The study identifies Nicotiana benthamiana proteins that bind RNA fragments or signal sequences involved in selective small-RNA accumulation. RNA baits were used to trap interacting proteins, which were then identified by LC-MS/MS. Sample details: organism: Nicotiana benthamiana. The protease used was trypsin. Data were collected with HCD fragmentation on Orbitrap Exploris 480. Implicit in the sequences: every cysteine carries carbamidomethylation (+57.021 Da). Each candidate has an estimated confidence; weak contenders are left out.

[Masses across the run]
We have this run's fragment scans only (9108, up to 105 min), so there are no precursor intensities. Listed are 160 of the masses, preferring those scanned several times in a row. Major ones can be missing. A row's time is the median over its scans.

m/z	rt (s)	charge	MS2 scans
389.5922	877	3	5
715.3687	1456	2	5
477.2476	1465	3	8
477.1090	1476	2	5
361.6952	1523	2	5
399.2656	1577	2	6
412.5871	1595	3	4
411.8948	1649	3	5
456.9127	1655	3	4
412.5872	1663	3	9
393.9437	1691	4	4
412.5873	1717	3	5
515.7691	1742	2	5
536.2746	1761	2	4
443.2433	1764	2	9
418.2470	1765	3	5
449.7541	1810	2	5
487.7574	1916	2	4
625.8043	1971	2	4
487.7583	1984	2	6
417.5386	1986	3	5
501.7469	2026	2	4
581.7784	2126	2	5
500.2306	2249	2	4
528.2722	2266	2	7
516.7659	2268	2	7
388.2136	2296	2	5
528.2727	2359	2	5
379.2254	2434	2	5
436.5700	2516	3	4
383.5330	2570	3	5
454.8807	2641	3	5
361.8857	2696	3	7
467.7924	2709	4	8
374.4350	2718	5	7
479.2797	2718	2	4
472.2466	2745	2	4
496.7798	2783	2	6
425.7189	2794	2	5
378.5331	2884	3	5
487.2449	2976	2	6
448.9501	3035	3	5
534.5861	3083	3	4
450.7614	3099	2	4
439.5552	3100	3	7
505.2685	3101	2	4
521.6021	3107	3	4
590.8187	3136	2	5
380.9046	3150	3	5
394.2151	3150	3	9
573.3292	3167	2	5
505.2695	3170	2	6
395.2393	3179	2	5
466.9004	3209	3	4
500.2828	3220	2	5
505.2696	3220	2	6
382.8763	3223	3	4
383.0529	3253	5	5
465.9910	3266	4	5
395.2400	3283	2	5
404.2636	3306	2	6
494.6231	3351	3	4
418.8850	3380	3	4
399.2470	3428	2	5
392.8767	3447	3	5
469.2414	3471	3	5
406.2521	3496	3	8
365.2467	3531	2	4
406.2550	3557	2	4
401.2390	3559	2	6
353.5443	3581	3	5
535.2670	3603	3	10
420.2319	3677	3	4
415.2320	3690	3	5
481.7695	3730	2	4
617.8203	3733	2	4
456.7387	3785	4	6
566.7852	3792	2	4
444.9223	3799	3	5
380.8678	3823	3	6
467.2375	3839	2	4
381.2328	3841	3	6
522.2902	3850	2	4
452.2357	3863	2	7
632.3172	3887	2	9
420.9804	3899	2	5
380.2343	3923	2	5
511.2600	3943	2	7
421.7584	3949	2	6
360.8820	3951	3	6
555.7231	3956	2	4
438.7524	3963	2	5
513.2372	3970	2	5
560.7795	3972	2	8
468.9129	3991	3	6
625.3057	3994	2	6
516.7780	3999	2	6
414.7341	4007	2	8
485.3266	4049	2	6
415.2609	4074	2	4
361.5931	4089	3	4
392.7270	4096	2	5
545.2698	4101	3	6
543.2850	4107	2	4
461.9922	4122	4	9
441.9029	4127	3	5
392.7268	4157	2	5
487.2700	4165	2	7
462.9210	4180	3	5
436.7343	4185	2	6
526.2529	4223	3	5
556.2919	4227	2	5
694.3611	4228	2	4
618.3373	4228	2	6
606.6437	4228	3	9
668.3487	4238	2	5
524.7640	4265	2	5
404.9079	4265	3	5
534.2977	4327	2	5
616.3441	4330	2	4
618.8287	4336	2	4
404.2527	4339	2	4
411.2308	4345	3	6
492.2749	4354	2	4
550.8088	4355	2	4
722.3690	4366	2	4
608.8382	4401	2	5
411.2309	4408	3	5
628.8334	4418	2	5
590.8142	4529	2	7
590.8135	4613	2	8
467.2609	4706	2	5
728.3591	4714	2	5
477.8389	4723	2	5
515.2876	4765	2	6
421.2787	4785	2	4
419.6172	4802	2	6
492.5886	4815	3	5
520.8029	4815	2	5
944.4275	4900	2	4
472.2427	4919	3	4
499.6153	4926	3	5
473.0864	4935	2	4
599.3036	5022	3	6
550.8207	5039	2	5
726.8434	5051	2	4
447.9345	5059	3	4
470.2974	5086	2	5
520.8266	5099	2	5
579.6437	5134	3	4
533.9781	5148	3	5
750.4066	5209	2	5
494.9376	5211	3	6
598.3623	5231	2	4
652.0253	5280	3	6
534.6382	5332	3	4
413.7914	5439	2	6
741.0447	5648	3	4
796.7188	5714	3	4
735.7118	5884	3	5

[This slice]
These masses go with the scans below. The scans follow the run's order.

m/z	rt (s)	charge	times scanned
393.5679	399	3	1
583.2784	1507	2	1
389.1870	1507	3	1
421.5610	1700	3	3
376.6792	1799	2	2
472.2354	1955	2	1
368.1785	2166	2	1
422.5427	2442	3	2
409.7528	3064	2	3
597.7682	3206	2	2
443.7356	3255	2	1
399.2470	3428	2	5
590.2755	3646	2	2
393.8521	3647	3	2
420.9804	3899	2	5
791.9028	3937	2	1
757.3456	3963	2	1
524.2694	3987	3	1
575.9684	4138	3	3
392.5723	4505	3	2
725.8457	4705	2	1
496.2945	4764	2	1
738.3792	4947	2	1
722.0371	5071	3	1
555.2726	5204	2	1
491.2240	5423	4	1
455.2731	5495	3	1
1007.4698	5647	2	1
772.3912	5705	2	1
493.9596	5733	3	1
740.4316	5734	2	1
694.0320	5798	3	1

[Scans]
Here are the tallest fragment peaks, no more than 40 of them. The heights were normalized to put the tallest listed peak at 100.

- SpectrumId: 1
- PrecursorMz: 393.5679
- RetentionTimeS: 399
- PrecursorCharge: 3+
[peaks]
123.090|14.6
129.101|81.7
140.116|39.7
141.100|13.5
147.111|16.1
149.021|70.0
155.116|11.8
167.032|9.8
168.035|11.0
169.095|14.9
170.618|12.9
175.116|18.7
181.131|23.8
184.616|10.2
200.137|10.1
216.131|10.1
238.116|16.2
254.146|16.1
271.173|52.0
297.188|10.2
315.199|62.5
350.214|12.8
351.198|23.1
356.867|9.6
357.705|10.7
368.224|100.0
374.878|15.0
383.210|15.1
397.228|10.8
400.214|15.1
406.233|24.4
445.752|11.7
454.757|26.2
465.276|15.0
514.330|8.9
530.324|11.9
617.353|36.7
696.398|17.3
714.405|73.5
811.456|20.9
Peak labels: 368.22 = b4+, 129.10 = y1-H2O+, 714.41 = y7+, 315.20 = y3+, 271.17 = b3+, 617.35 = y6+, 454.76 = y9++, 406.23 = y8++, 351.20 = b4-NH3+, 811.46 = y8+, 696.40 = y7-H2O+, 254.15 = b3-NH3+, 147.11 = y1+, 400.21 = int PSSK, 465.28 = b5+, 169.10 = int AP, 141.10 = int AP-CO, 350.21 = b4-H2O+, 530.32 = y5+, 445.75 = y9-H2O++, 397.23 = y8-H2O++, 357.71 = y7++, 184.62 = b4++, 297.19 = y3-H2O+, 200.14 = b2+, 216.13 = int SK
Best hit: KAAPPPSSKPAK
ID confidence: confident

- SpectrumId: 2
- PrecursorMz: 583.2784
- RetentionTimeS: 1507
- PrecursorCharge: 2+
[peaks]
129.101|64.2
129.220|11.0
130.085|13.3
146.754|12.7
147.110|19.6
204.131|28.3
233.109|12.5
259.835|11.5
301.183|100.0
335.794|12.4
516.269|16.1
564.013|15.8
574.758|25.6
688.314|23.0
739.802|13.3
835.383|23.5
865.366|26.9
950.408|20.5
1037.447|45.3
Peak labels: 301.18 = y3+, 129.10 = y1-H2O+, 1037.45 = y11+, 204.13 = y2+, 865.37 = b9+, 574.76 = p-NH3++, 835.38 = y9+, 688.31 = y8+, 950.41 = y10+, 147.11 = y1+, 516.27 = y6+, 130.09 = y1-NH3+
Best hit: KSDFGDGASPGK
ID confidence: confident

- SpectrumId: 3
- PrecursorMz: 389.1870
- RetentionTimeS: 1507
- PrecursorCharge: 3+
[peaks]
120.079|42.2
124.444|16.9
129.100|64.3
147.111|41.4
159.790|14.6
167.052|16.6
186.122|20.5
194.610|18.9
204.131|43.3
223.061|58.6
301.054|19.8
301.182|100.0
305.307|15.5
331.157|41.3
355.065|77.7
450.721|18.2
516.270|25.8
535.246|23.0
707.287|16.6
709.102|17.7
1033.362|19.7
The same neutral mass as scan 2, at another charge and at about the same time. The peaks in common include scan 2's y1+, y2+, y3+ and y6+.
Peak labels: 301.18 = y3+, 129.10 = y1-H2O+, 204.13 = y2+, 120.08 = Imm-F, 147.11 = y1+, 331.16 = b3+, 516.27 = y6+, 535.25 = b5+, 186.12 = y2-H2O+, 194.61 = y4++, 707.29 = b7+
Best hit: KSDFGDGASPGK
ID confidence: confident

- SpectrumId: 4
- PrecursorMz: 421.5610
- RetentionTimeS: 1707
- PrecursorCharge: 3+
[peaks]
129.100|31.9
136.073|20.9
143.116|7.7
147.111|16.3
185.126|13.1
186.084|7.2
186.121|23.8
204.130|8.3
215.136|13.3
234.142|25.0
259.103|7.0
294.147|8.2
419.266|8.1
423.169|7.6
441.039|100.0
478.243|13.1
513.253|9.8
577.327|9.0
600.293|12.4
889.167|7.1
Peak labels: no assignments
Best hit: not identified

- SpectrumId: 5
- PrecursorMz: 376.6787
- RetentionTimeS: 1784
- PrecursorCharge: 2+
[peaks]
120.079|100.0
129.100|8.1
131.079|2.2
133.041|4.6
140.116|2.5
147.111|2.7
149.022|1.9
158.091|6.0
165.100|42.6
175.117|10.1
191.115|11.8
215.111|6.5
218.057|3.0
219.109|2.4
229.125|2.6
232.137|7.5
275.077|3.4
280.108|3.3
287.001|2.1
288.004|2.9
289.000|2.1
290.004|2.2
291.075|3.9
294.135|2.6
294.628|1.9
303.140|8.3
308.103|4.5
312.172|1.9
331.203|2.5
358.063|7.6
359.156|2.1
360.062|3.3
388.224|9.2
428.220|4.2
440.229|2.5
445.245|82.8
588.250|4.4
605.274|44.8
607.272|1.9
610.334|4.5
Peak labels: 120.08 = Imm-F, 445.25 = y5+, 605.27 = y6+, 175.12 = y1+, 388.22 = y4+, 303.14 = y6++, 232.14 = y2+, 215.11 = y2-NH3+, 158.09 = y1-NH3+, 133.04 = Imm-C(cam), 308.10 = b2+, 588.25 = y6-NH3+, 428.22 = y5-NH3+, 275.08 = int CGG, 280.11 = a2+, 218.06 = int CG, 331.20 = y3+, 294.63 = y6-NH3++
Best hit: FCGGVGR
ID confidence: confident

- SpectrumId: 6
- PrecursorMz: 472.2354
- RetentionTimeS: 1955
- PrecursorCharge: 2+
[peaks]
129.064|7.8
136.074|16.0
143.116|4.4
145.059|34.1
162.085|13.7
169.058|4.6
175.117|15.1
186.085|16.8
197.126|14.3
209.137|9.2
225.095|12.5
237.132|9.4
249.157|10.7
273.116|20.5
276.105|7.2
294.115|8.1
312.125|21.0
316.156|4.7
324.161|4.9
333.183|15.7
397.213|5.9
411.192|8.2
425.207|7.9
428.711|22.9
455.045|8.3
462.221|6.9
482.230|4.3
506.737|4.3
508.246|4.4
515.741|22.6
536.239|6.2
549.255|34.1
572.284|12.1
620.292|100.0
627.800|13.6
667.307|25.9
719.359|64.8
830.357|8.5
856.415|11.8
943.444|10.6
Peak labels: 620.29 = y6+, 719.36 = y7+, 549.26 = y5+, 428.71 = y8++, 333.18 = y3+, 175.12 = y1+, 225.10 = b2+, 856.42 = y8+, 943.44 = p+, 237.13 = int HV, 209.14 = int HV-CO, 462.22 = y4+, 324.16 = b3+, 316.16 = y3-NH3+, 482.23 = b5+
Best hit: SHVASESAR
ID confidence: confident

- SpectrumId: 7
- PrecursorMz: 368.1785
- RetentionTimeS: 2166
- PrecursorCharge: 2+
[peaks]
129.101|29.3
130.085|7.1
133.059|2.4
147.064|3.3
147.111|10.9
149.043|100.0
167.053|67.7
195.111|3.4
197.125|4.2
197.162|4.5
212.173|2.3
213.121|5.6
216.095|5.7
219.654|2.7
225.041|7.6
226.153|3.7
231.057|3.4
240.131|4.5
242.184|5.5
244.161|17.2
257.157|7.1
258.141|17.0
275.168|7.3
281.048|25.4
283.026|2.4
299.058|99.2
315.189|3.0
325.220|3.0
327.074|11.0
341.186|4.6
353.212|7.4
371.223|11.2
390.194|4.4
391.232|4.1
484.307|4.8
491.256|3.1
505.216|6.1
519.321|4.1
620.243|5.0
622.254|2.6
Peak labels: no assignments
Best hit: unidentified

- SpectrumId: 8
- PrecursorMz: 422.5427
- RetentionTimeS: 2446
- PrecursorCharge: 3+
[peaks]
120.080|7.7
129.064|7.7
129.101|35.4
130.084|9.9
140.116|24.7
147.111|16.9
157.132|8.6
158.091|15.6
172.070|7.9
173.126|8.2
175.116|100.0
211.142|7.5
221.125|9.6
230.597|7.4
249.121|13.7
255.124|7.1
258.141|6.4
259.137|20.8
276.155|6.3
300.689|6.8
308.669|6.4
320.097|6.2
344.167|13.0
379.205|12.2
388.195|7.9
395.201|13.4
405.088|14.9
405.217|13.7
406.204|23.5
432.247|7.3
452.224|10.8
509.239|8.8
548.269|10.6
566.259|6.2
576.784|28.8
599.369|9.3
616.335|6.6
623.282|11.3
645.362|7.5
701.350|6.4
Peak labels: 175.12 = y1+, 158.09 = y1-NH3+, 395.20 = y3+, 623.28 = y7+, 452.22 = y4+, 509.24 = y5+, 172.07 = b3+, 120.08 = Imm-F, 255.12 = y5++, 566.26 = y6+
Best hit: GGGARPFGGGGGYR
ID confidence: confident

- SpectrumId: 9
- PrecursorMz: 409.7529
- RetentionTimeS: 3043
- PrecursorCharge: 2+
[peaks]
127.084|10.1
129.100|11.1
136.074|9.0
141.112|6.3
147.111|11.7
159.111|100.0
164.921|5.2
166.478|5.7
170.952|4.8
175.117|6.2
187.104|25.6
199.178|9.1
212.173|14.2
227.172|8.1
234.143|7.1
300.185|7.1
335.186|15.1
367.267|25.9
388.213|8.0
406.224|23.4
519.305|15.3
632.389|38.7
Peak labels: 159.11 = a2+, 632.39 = y6+, 187.10 = b2+, 406.22 = y4+, 519.31 = y5+, 335.19 = y3+, 147.11 = y1+, 129.10 = y1-H2O+, 199.18 = int LL-CO, 227.17 = int LL, 388.21 = y4-H2O+, 234.14 = y2+, 300.19 = b3+
Best hit: SVLLATSK
ID confidence: confident

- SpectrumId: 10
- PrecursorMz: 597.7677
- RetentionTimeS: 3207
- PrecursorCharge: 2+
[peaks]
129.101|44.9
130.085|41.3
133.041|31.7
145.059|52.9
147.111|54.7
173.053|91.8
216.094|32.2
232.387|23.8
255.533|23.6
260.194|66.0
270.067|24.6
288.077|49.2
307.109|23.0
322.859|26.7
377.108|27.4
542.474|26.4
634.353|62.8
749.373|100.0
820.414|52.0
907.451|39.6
Peak labels: 749.37 = y6+, 173.05 = b2+, 260.19 = y2+, 634.35 = y5+, 147.11 = y1+, 145.06 = a2+, 820.41 = y7+, 288.08 = b3+, 129.10 = y1-H2O+, 130.09 = y1-NH3+, 907.45 = y8+, 133.04 = Imm-C(cam), 377.11 = int DTC, 270.07 = b3-H2O+
Best hit: DGDSADTCIIK
ID confidence: confident

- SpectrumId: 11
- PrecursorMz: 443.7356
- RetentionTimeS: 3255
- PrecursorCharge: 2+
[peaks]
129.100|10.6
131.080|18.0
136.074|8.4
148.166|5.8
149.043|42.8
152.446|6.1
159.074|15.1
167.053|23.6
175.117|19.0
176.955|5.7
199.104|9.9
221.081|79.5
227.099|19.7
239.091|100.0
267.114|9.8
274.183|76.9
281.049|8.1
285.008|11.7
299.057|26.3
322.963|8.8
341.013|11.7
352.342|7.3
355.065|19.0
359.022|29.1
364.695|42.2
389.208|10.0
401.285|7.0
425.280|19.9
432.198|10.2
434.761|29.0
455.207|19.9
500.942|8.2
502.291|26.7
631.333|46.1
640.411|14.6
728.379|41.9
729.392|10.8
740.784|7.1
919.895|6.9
Peak labels: 274.18 = y2+, 631.33 = y5+, 364.70 = y6++, 728.38 = y6+, 502.29 = y4+, 455.21 = int PELD, 175.12 = y1+, 131.08 = a2+, 159.07 = b2+, 389.21 = y3+
Best hit: GTPELDVR
ID confidence: confident

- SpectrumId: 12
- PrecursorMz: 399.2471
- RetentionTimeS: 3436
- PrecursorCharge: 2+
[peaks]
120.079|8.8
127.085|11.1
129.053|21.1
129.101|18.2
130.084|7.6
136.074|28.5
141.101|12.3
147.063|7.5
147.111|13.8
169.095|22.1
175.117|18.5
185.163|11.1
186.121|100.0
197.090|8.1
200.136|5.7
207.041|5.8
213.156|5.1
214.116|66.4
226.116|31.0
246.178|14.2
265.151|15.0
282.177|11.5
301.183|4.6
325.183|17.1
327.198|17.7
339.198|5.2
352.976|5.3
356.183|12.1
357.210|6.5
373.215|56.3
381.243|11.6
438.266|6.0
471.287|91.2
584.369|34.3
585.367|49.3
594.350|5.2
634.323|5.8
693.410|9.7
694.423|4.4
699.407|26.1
Peak labels: no assignments
Best hit: not identified

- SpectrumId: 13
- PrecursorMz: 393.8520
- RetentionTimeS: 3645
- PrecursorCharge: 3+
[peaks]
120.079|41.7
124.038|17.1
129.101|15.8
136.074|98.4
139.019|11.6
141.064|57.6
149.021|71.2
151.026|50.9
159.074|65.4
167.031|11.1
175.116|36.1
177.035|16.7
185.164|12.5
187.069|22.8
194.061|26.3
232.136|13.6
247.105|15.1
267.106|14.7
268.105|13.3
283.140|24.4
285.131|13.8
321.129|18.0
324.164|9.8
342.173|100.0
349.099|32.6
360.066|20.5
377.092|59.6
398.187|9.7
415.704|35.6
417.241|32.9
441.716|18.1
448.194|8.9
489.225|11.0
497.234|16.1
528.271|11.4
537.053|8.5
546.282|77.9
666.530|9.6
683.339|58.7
Peak labels: 342.17 = y5++, 136.07 = Imm-Y, 546.28 = y4+, 159.07 = a2+, 683.34 = y5+, 120.08 = Imm-F, 175.12 = y1+, 415.70 = y6++, 417.24 = y3+, 187.07 = b2+, 497.23 = y7++, 267.11 = int HE, 285.13 = int FH, 528.27 = y4-H2O+, 448.19 = int YFH
Best hit: GEYFHELER
ID confidence: confident

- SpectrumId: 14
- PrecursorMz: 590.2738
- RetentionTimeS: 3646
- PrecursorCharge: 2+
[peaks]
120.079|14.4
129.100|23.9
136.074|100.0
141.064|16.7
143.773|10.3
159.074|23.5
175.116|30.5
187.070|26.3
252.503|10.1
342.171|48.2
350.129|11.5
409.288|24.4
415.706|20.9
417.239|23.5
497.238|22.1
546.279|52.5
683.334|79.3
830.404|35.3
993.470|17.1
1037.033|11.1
The same neutral mass as scan 13, in a different charge state and at about the same time. Shared peaks include that scan's b2+, y1+, y3+, y4+, y5+, y5++, y6++ and y7++.
Peak labels: 136.07 = Imm-Y, 683.33 = y5+, 546.28 = y4+, 342.17 = y5++, 830.40 = y6+, 175.12 = y1+, 187.07 = b2+, 159.07 = a2+, 417.24 = y3+, 497.24 = y7++, 415.71 = y6++, 993.47 = y7+, 120.08 = Imm-F, 350.13 = b3+
Best hit: GEYFHELER
ID confidence: confident

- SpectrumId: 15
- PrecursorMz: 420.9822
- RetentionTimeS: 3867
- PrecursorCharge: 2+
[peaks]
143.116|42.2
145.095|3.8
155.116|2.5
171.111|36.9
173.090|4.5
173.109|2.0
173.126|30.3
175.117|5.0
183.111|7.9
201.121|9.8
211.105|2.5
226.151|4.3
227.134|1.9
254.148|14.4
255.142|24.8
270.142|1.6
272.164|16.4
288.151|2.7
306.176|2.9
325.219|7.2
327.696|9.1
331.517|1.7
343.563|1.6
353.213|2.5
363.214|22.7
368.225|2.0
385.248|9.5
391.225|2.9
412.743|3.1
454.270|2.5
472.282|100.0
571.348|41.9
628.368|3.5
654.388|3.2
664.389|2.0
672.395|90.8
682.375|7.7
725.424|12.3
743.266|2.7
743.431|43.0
Peak labels: no assignments
Best hit: unidentified

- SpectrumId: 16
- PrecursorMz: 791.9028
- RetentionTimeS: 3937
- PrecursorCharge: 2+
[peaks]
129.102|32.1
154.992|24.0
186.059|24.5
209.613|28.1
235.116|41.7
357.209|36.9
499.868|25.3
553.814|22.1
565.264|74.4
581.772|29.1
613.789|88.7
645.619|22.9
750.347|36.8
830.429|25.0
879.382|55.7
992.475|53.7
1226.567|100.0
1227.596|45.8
Peak labels: 1226.57 = y11+, 613.79 = y11++, 565.26 = y10++, 879.38 = y8+, 992.48 = y9+, 235.12 = int PH, 357.21 = b3+, 750.35 = y7+
Best hit: KLDPHIEEQFGGGR
ID confidence: probable

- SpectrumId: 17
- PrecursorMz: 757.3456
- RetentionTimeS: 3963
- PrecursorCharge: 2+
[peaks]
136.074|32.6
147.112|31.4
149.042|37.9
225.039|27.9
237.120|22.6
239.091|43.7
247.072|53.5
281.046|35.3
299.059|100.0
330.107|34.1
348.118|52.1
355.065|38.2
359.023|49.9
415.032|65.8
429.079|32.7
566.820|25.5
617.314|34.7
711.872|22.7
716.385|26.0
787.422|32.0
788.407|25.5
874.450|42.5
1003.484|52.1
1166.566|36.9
Peak labels: 247.07 = b2+, 1003.48 = y10+, 348.12 = b3+, 874.45 = y9+, 1166.57 = y11+, 617.31 = y6+, 330.11 = b3-H2O+, 136.07 = Imm-Y, 787.42 = y8+, 147.11 = y1+, 716.39 = y7+
Best hit: MDTYESAVGEANVK
ID confidence: confident

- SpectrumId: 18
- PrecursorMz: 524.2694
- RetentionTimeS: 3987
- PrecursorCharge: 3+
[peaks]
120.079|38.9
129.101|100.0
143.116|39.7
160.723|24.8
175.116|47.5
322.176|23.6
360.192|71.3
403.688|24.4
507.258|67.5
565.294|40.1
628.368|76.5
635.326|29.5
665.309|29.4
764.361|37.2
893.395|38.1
Peak labels: 360.19 = y4+, 507.26 = y5+, 175.12 = y1+, 565.29 = b5+, 120.08 = Imm-F, 893.40 = y8+, 764.36 = y7+, 635.33 = y6+, 665.31 = y12++
Best hit: KLDAHLEEQFGAGR
ID confidence: probable

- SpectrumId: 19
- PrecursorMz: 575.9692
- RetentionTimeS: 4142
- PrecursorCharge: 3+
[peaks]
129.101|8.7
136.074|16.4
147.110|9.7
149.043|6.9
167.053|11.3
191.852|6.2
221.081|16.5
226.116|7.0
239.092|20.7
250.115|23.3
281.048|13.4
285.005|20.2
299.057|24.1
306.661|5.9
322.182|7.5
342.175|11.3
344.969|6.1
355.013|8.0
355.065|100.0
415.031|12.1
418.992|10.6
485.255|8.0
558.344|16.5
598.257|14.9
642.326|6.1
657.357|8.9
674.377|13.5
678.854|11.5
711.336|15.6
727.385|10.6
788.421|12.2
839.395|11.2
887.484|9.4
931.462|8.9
Peak labels: 711.34 = b6+, 598.26 = b5+, 674.38 = y7+, 788.42 = y8+, 342.18 = int QVN, 839.40 = b7+, 147.11 = y1+, 887.48 = y9+, 657.36 = y7-NH3+, 129.10 = y1-H2O+, 322.18 = b3+
Best hit: AHLM(+15.99)EIQVNGGTIAQK
ID confidence: probable

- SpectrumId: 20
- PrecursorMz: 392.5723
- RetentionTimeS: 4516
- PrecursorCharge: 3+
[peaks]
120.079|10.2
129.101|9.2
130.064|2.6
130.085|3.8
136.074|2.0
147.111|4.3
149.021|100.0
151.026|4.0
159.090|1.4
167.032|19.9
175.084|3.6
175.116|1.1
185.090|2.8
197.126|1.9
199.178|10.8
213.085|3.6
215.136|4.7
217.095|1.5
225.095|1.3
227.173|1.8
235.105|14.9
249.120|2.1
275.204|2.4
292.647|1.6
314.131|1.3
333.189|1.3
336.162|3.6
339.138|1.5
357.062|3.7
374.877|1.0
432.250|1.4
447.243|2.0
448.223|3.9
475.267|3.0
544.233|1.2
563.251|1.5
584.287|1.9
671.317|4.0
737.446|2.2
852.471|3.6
Peak labels: 199.18 = a2+, 120.08 = Imm-F, 129.10 = y1-H2O+, 147.11 = y1+, 130.09 = y1-NH3+, 852.47 = y7+, 475.27 = y8++, 275.20 = y2+, 737.45 = y6+, 227.17 = b2+
Best hit: IIPDTTFIKK
ID confidence: confident

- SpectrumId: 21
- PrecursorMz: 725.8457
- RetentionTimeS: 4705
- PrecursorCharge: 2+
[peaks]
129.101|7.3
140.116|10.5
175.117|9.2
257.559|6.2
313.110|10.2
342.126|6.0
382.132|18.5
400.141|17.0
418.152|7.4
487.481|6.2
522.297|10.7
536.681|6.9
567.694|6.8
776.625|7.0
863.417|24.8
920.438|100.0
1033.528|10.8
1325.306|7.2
Peak labels: 920.44 = y8+, 863.42 = y7+, 400.14 = b4-H2O+, 1033.53 = y9+, 522.30 = y4+, 313.11 = b3-H2O+, 175.12 = y1+, 418.15 = b4+, 342.13 = int PED
Best hit: ESNSIGPEDTVFR
ID confidence: probable

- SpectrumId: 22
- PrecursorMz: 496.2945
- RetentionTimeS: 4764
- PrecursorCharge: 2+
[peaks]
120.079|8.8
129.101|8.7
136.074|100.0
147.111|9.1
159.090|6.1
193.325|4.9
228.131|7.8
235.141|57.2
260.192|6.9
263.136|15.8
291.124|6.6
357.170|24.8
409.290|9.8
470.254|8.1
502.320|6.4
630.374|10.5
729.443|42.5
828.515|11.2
Peak labels: 136.07 = Imm-Y, 235.14 = a2+, 729.44 = y6+, 357.17 = int VQE, 263.14 = b2+, 828.52 = y7+, 630.37 = y5+, 147.11 = y1+, 129.10 = y1-H2O+, 470.25 = int VQEI, 228.13 = int VQ, 260.19 = y2+, 502.32 = y4+
Best hit: YVVQEIIK
ID confidence: confident

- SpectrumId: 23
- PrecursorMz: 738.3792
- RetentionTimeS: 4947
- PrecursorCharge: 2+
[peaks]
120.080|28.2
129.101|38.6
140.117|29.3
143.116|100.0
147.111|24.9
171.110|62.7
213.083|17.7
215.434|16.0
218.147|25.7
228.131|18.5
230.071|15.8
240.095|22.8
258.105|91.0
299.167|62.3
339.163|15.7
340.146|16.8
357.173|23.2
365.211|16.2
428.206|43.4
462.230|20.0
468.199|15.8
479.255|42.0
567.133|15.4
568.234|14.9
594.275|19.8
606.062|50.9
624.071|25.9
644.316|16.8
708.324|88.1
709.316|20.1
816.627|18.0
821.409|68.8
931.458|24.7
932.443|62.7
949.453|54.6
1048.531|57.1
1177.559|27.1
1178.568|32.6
Peak labels: 143.12 = a2+, 258.11 = int QE, 708.32 = y6+, 821.41 = y7+, 171.11 = b2+, 932.44 = y8-NH3+, 299.17 = b3+, 1048.53 = y9+, 949.45 = y8+, 428.21 = b4+, 479.26 = y4+, 129.10 = y1-H2O+, 1178.57 = y10+ M+1, 120.08 = Imm-F, 1177.56 = y10+, 218.15 = y2+, 147.11 = y1+, 931.46 = y8-H2O+, 357.17 = int QEV, 240.10 = int QE-H2O, 462.23 = y4-NH3+, 594.28 = y5+, 228.13 = int VQ, 644.32 = y11-H2O++, 365.21 = y3+, 339.16 = int QEV-H2O
Best hit: GLQEVQINDNFAK
ID confidence: confident

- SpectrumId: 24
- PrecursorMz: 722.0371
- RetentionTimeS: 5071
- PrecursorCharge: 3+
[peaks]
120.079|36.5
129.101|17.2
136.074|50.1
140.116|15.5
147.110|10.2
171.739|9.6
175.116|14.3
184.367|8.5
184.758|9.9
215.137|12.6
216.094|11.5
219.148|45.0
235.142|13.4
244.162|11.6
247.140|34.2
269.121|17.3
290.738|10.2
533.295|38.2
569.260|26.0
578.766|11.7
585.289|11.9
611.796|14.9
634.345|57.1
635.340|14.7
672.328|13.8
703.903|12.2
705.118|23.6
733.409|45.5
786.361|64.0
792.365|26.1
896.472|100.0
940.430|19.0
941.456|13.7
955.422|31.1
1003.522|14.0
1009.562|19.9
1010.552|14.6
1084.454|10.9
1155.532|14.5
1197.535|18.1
Peak labels: 896.47 = y8+, 786.36 = b7+, 634.35 = y6+, 136.07 = Imm-Y, 733.41 = y7+, 533.30 = y5+, 569.26 = b11-H2O++, 1009.56 = y9+, 940.43 = b9+, 269.12 = int NPG, 1155.53 = b11+, 175.12 = y1+, 672.33 = b6+, 215.14 = int TL, 585.29 = b5+, 216.09 = int NT
Best hit: GREEISNPGNTLYVTGLSTR
ID confidence: confident

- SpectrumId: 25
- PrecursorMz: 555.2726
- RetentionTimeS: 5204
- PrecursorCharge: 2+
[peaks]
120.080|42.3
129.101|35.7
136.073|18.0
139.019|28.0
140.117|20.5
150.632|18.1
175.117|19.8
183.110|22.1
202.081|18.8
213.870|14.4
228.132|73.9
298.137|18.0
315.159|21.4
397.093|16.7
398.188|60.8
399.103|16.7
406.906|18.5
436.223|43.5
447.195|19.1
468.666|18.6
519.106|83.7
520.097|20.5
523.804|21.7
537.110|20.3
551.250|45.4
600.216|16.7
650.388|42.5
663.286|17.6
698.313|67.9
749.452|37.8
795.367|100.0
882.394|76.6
Peak labels: 795.37 = y6+, 882.39 = y7+, 228.13 = b2+, 698.31 = y5+, 398.19 = y6++, 551.25 = y4+, 436.22 = y3+, 120.08 = Imm-F, 315.16 = b3+, 175.12 = y1+, 202.08 = int NS, 298.14 = b3-NH3+
Best hit: LNSPFDFNR
ID confidence: confident

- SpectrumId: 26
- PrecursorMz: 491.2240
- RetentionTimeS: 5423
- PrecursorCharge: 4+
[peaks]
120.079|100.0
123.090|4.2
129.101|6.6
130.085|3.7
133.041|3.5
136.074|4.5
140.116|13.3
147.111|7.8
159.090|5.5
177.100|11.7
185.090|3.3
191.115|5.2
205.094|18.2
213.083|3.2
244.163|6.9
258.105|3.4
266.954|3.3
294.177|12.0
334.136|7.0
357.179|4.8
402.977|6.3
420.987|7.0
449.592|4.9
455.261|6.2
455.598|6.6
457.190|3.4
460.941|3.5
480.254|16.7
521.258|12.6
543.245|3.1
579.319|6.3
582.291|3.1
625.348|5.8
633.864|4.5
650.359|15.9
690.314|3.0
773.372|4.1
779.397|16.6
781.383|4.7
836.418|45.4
Peak labels: no assignments
Best hit: no confident match

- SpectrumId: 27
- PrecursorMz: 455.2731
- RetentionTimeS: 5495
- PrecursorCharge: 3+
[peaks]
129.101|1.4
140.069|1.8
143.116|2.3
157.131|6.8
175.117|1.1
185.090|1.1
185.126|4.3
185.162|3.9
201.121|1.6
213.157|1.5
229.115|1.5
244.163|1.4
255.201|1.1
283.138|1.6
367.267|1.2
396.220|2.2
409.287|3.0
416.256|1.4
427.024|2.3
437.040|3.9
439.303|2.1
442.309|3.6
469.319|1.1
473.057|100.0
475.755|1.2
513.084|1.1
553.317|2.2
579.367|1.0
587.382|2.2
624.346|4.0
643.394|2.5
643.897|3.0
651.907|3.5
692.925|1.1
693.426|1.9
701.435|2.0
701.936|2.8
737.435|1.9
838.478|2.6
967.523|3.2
Peak labels: 157.13 = a2+, 185.13 = b2+, 624.35 = y5+, 967.52 = y8+, 838.48 = y7+, 553.32 = y4+, 737.44 = y6+, 416.26 = y3+, 475.76 = y8-NH3++, 175.12 = y1+
Best hit: LALVETLAHQIR
ID confidence: confident

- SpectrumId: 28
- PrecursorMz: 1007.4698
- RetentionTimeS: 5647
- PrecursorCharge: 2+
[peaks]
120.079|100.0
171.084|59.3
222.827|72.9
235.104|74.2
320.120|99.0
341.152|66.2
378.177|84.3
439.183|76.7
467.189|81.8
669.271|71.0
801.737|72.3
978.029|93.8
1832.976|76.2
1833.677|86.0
Peak labels: 120.08 = Imm-F, 320.12 = b3+, 378.18 = y3+, 467.19 = b4+, 235.10 = a2+
Best hit: DFGFVSFDTHEAAVICAK
ID confidence: possible

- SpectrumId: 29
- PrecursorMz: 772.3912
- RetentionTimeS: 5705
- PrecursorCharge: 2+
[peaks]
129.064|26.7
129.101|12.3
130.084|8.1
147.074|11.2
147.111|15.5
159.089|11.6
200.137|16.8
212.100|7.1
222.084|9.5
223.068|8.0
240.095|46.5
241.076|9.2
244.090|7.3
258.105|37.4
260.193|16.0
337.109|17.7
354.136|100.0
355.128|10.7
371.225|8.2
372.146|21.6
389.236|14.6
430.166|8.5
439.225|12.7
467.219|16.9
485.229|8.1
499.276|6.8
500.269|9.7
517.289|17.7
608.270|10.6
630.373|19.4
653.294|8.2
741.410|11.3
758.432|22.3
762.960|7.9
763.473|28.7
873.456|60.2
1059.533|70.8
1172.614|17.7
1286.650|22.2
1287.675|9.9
Peak labels: 354.14 = b3-H2O+, 1059.53 = y8+, 873.46 = y7+, 240.10 = b2-H2O+, 258.11 = b2+, 758.43 = y6+, 1286.65 = y10+, 372.15 = b3+, 630.37 = y5+, 517.29 = y4+, 1172.61 = y9+, 467.22 = b4-H2O+, 260.19 = y2+, 147.11 = y1+, 389.24 = y3+, 129.10 = y1-H2O+, 159.09 = Imm-W, 741.41 = y6-NH3+, 500.27 = y4-NH3+, 241.08 = b2-NH3+, 430.17 = int WDQ, 371.23 = y3-H2O+, 653.29 = b5-H2O+, 485.23 = b4+, 130.08 = y1-NH3+, 244.09 = int DQ, 499.28 = y4-H2O+
Best hit: EQNLWDQLQELK
ID confidence: confident

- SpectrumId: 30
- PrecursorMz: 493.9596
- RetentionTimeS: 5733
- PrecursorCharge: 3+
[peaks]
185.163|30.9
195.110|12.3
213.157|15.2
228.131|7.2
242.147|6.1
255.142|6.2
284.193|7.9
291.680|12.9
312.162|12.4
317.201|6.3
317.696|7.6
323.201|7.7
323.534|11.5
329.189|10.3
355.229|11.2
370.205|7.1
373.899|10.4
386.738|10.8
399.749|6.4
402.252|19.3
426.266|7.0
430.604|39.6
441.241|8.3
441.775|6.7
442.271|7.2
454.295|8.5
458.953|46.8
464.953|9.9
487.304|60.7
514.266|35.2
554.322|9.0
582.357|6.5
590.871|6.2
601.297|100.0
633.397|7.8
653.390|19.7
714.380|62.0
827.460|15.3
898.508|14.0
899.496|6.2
Peak labels: 601.30 = y6+, 714.38 = y7+, 514.27 = y5+, 185.16 = a2+, 653.39 = b7+, 827.46 = y8+, 213.16 = b2+, 312.16 = y3-NH3+, 355.23 = b4+, 329.19 = y3+, 454.30 = b5+, 441.24 = y9-NH3++, 284.19 = b3+, 228.13 = int VQ, 370.21 = int AAVQ, 426.27 = int QALL, 582.36 = b6+, 255.14 = y2-NH3+, 242.15 = int AAV
Best hit: VLAAVQALLSGQGPR
ID confidence: confident

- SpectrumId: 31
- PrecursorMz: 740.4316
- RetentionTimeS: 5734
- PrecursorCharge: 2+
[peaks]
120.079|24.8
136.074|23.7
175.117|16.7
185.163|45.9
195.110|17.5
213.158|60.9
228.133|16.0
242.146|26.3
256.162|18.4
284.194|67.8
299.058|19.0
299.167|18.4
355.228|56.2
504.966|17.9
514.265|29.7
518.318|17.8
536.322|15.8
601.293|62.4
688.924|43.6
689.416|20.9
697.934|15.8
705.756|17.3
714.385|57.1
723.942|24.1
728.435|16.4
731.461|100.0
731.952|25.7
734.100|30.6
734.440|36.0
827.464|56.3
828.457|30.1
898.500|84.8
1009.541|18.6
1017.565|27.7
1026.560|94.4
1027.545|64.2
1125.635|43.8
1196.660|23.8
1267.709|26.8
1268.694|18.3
The same neutral mass as scan 30, in a different charge state and at about the same time. The peaks in common include that scan's b2+, b3+, b4+, y5+, y6+, y7+ and y8+.
Peak labels: 1026.56 = y10+, 898.50 = y9+, 284.19 = b3+, 601.29 = y6+, 213.16 = b2+, 714.39 = y7+, 827.46 = y8+, 355.23 = b4+, 185.16 = a2+, 1125.64 = y11+, 514.27 = y5+, 1267.71 = y13+, 242.15 = int AAV, 1196.66 = y12+, 1009.54 = y10-NH3+, 256.16 = int LAA, 299.17 = int AVQ, 175.12 = y1+, 228.13 = int VQ
Best hit: VLAAVQALLSGQGPR
ID confidence: probable

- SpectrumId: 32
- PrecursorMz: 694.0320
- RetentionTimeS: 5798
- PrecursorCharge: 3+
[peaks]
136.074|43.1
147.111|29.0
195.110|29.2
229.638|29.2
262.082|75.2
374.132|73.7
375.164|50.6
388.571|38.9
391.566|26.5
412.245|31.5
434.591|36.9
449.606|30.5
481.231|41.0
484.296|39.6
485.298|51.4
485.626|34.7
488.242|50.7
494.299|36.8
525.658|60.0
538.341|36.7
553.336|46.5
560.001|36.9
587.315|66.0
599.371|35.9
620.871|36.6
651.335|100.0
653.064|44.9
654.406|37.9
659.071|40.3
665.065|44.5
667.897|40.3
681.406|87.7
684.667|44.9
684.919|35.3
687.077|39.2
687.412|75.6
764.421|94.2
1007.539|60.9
Peak labels: 651.34 = y6+, 764.42 = y7+, 262.08 = b2+, 374.13 = int PEM(+15.99), 587.32 = b5+, 1007.54 = y10+, 488.24 = b4+, 375.16 = b3+, 136.07 = Imm-Y, 481.23 = y4+, 147.11 = y1+
Best hit: NM(+15.99)IIVPEM(+15.99)IGSVIGIYNGK
ID confidence: probable

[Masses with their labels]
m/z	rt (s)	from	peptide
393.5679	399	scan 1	KAAPPPSSKPAK
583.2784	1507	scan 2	KSDFGDGASPGK
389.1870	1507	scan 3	KSDFGDGASPGK
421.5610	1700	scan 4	unknown
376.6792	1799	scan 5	FCGGVGR
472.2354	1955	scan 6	SHVASESAR
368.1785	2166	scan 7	unknown
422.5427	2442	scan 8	GGGARPFGGGGGYR
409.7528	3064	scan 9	SVLLATSK
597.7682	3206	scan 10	DGDSADTCIIK
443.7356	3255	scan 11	GTPELDVR
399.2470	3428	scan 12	unknown
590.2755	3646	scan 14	GEYFHELER
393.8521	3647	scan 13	GEYFHELER
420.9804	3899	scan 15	unknown
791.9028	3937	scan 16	KLDPHIEEQFGGGR
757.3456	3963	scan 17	MDTYESAVGEANVK
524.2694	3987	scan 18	KLDAHLEEQFGAGR
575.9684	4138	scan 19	AHLM(+15.99)EIQVNGGTIAQK
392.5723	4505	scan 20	IIPDTTFIKK
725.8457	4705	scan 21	ESNSIGPEDTVFR
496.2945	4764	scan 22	YVVQEIIK
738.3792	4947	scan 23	GLQEVQINDNFAK
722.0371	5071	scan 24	GREEISNPGNTLYVTGLSTR
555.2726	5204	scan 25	LNSPFDFNR
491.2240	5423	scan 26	unknown
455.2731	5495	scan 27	LALVETLAHQIR
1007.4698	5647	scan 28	DFGFVSFDTHEAAVICAK (uncertain)
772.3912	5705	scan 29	EQNLWDQLQELK
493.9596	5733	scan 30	VLAAVQALLSGQGPR
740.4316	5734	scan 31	VLAAVQALLSGQGPR
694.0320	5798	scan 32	NM(+15.99)IIVPEM(+15.99)IGSVIGIYNGK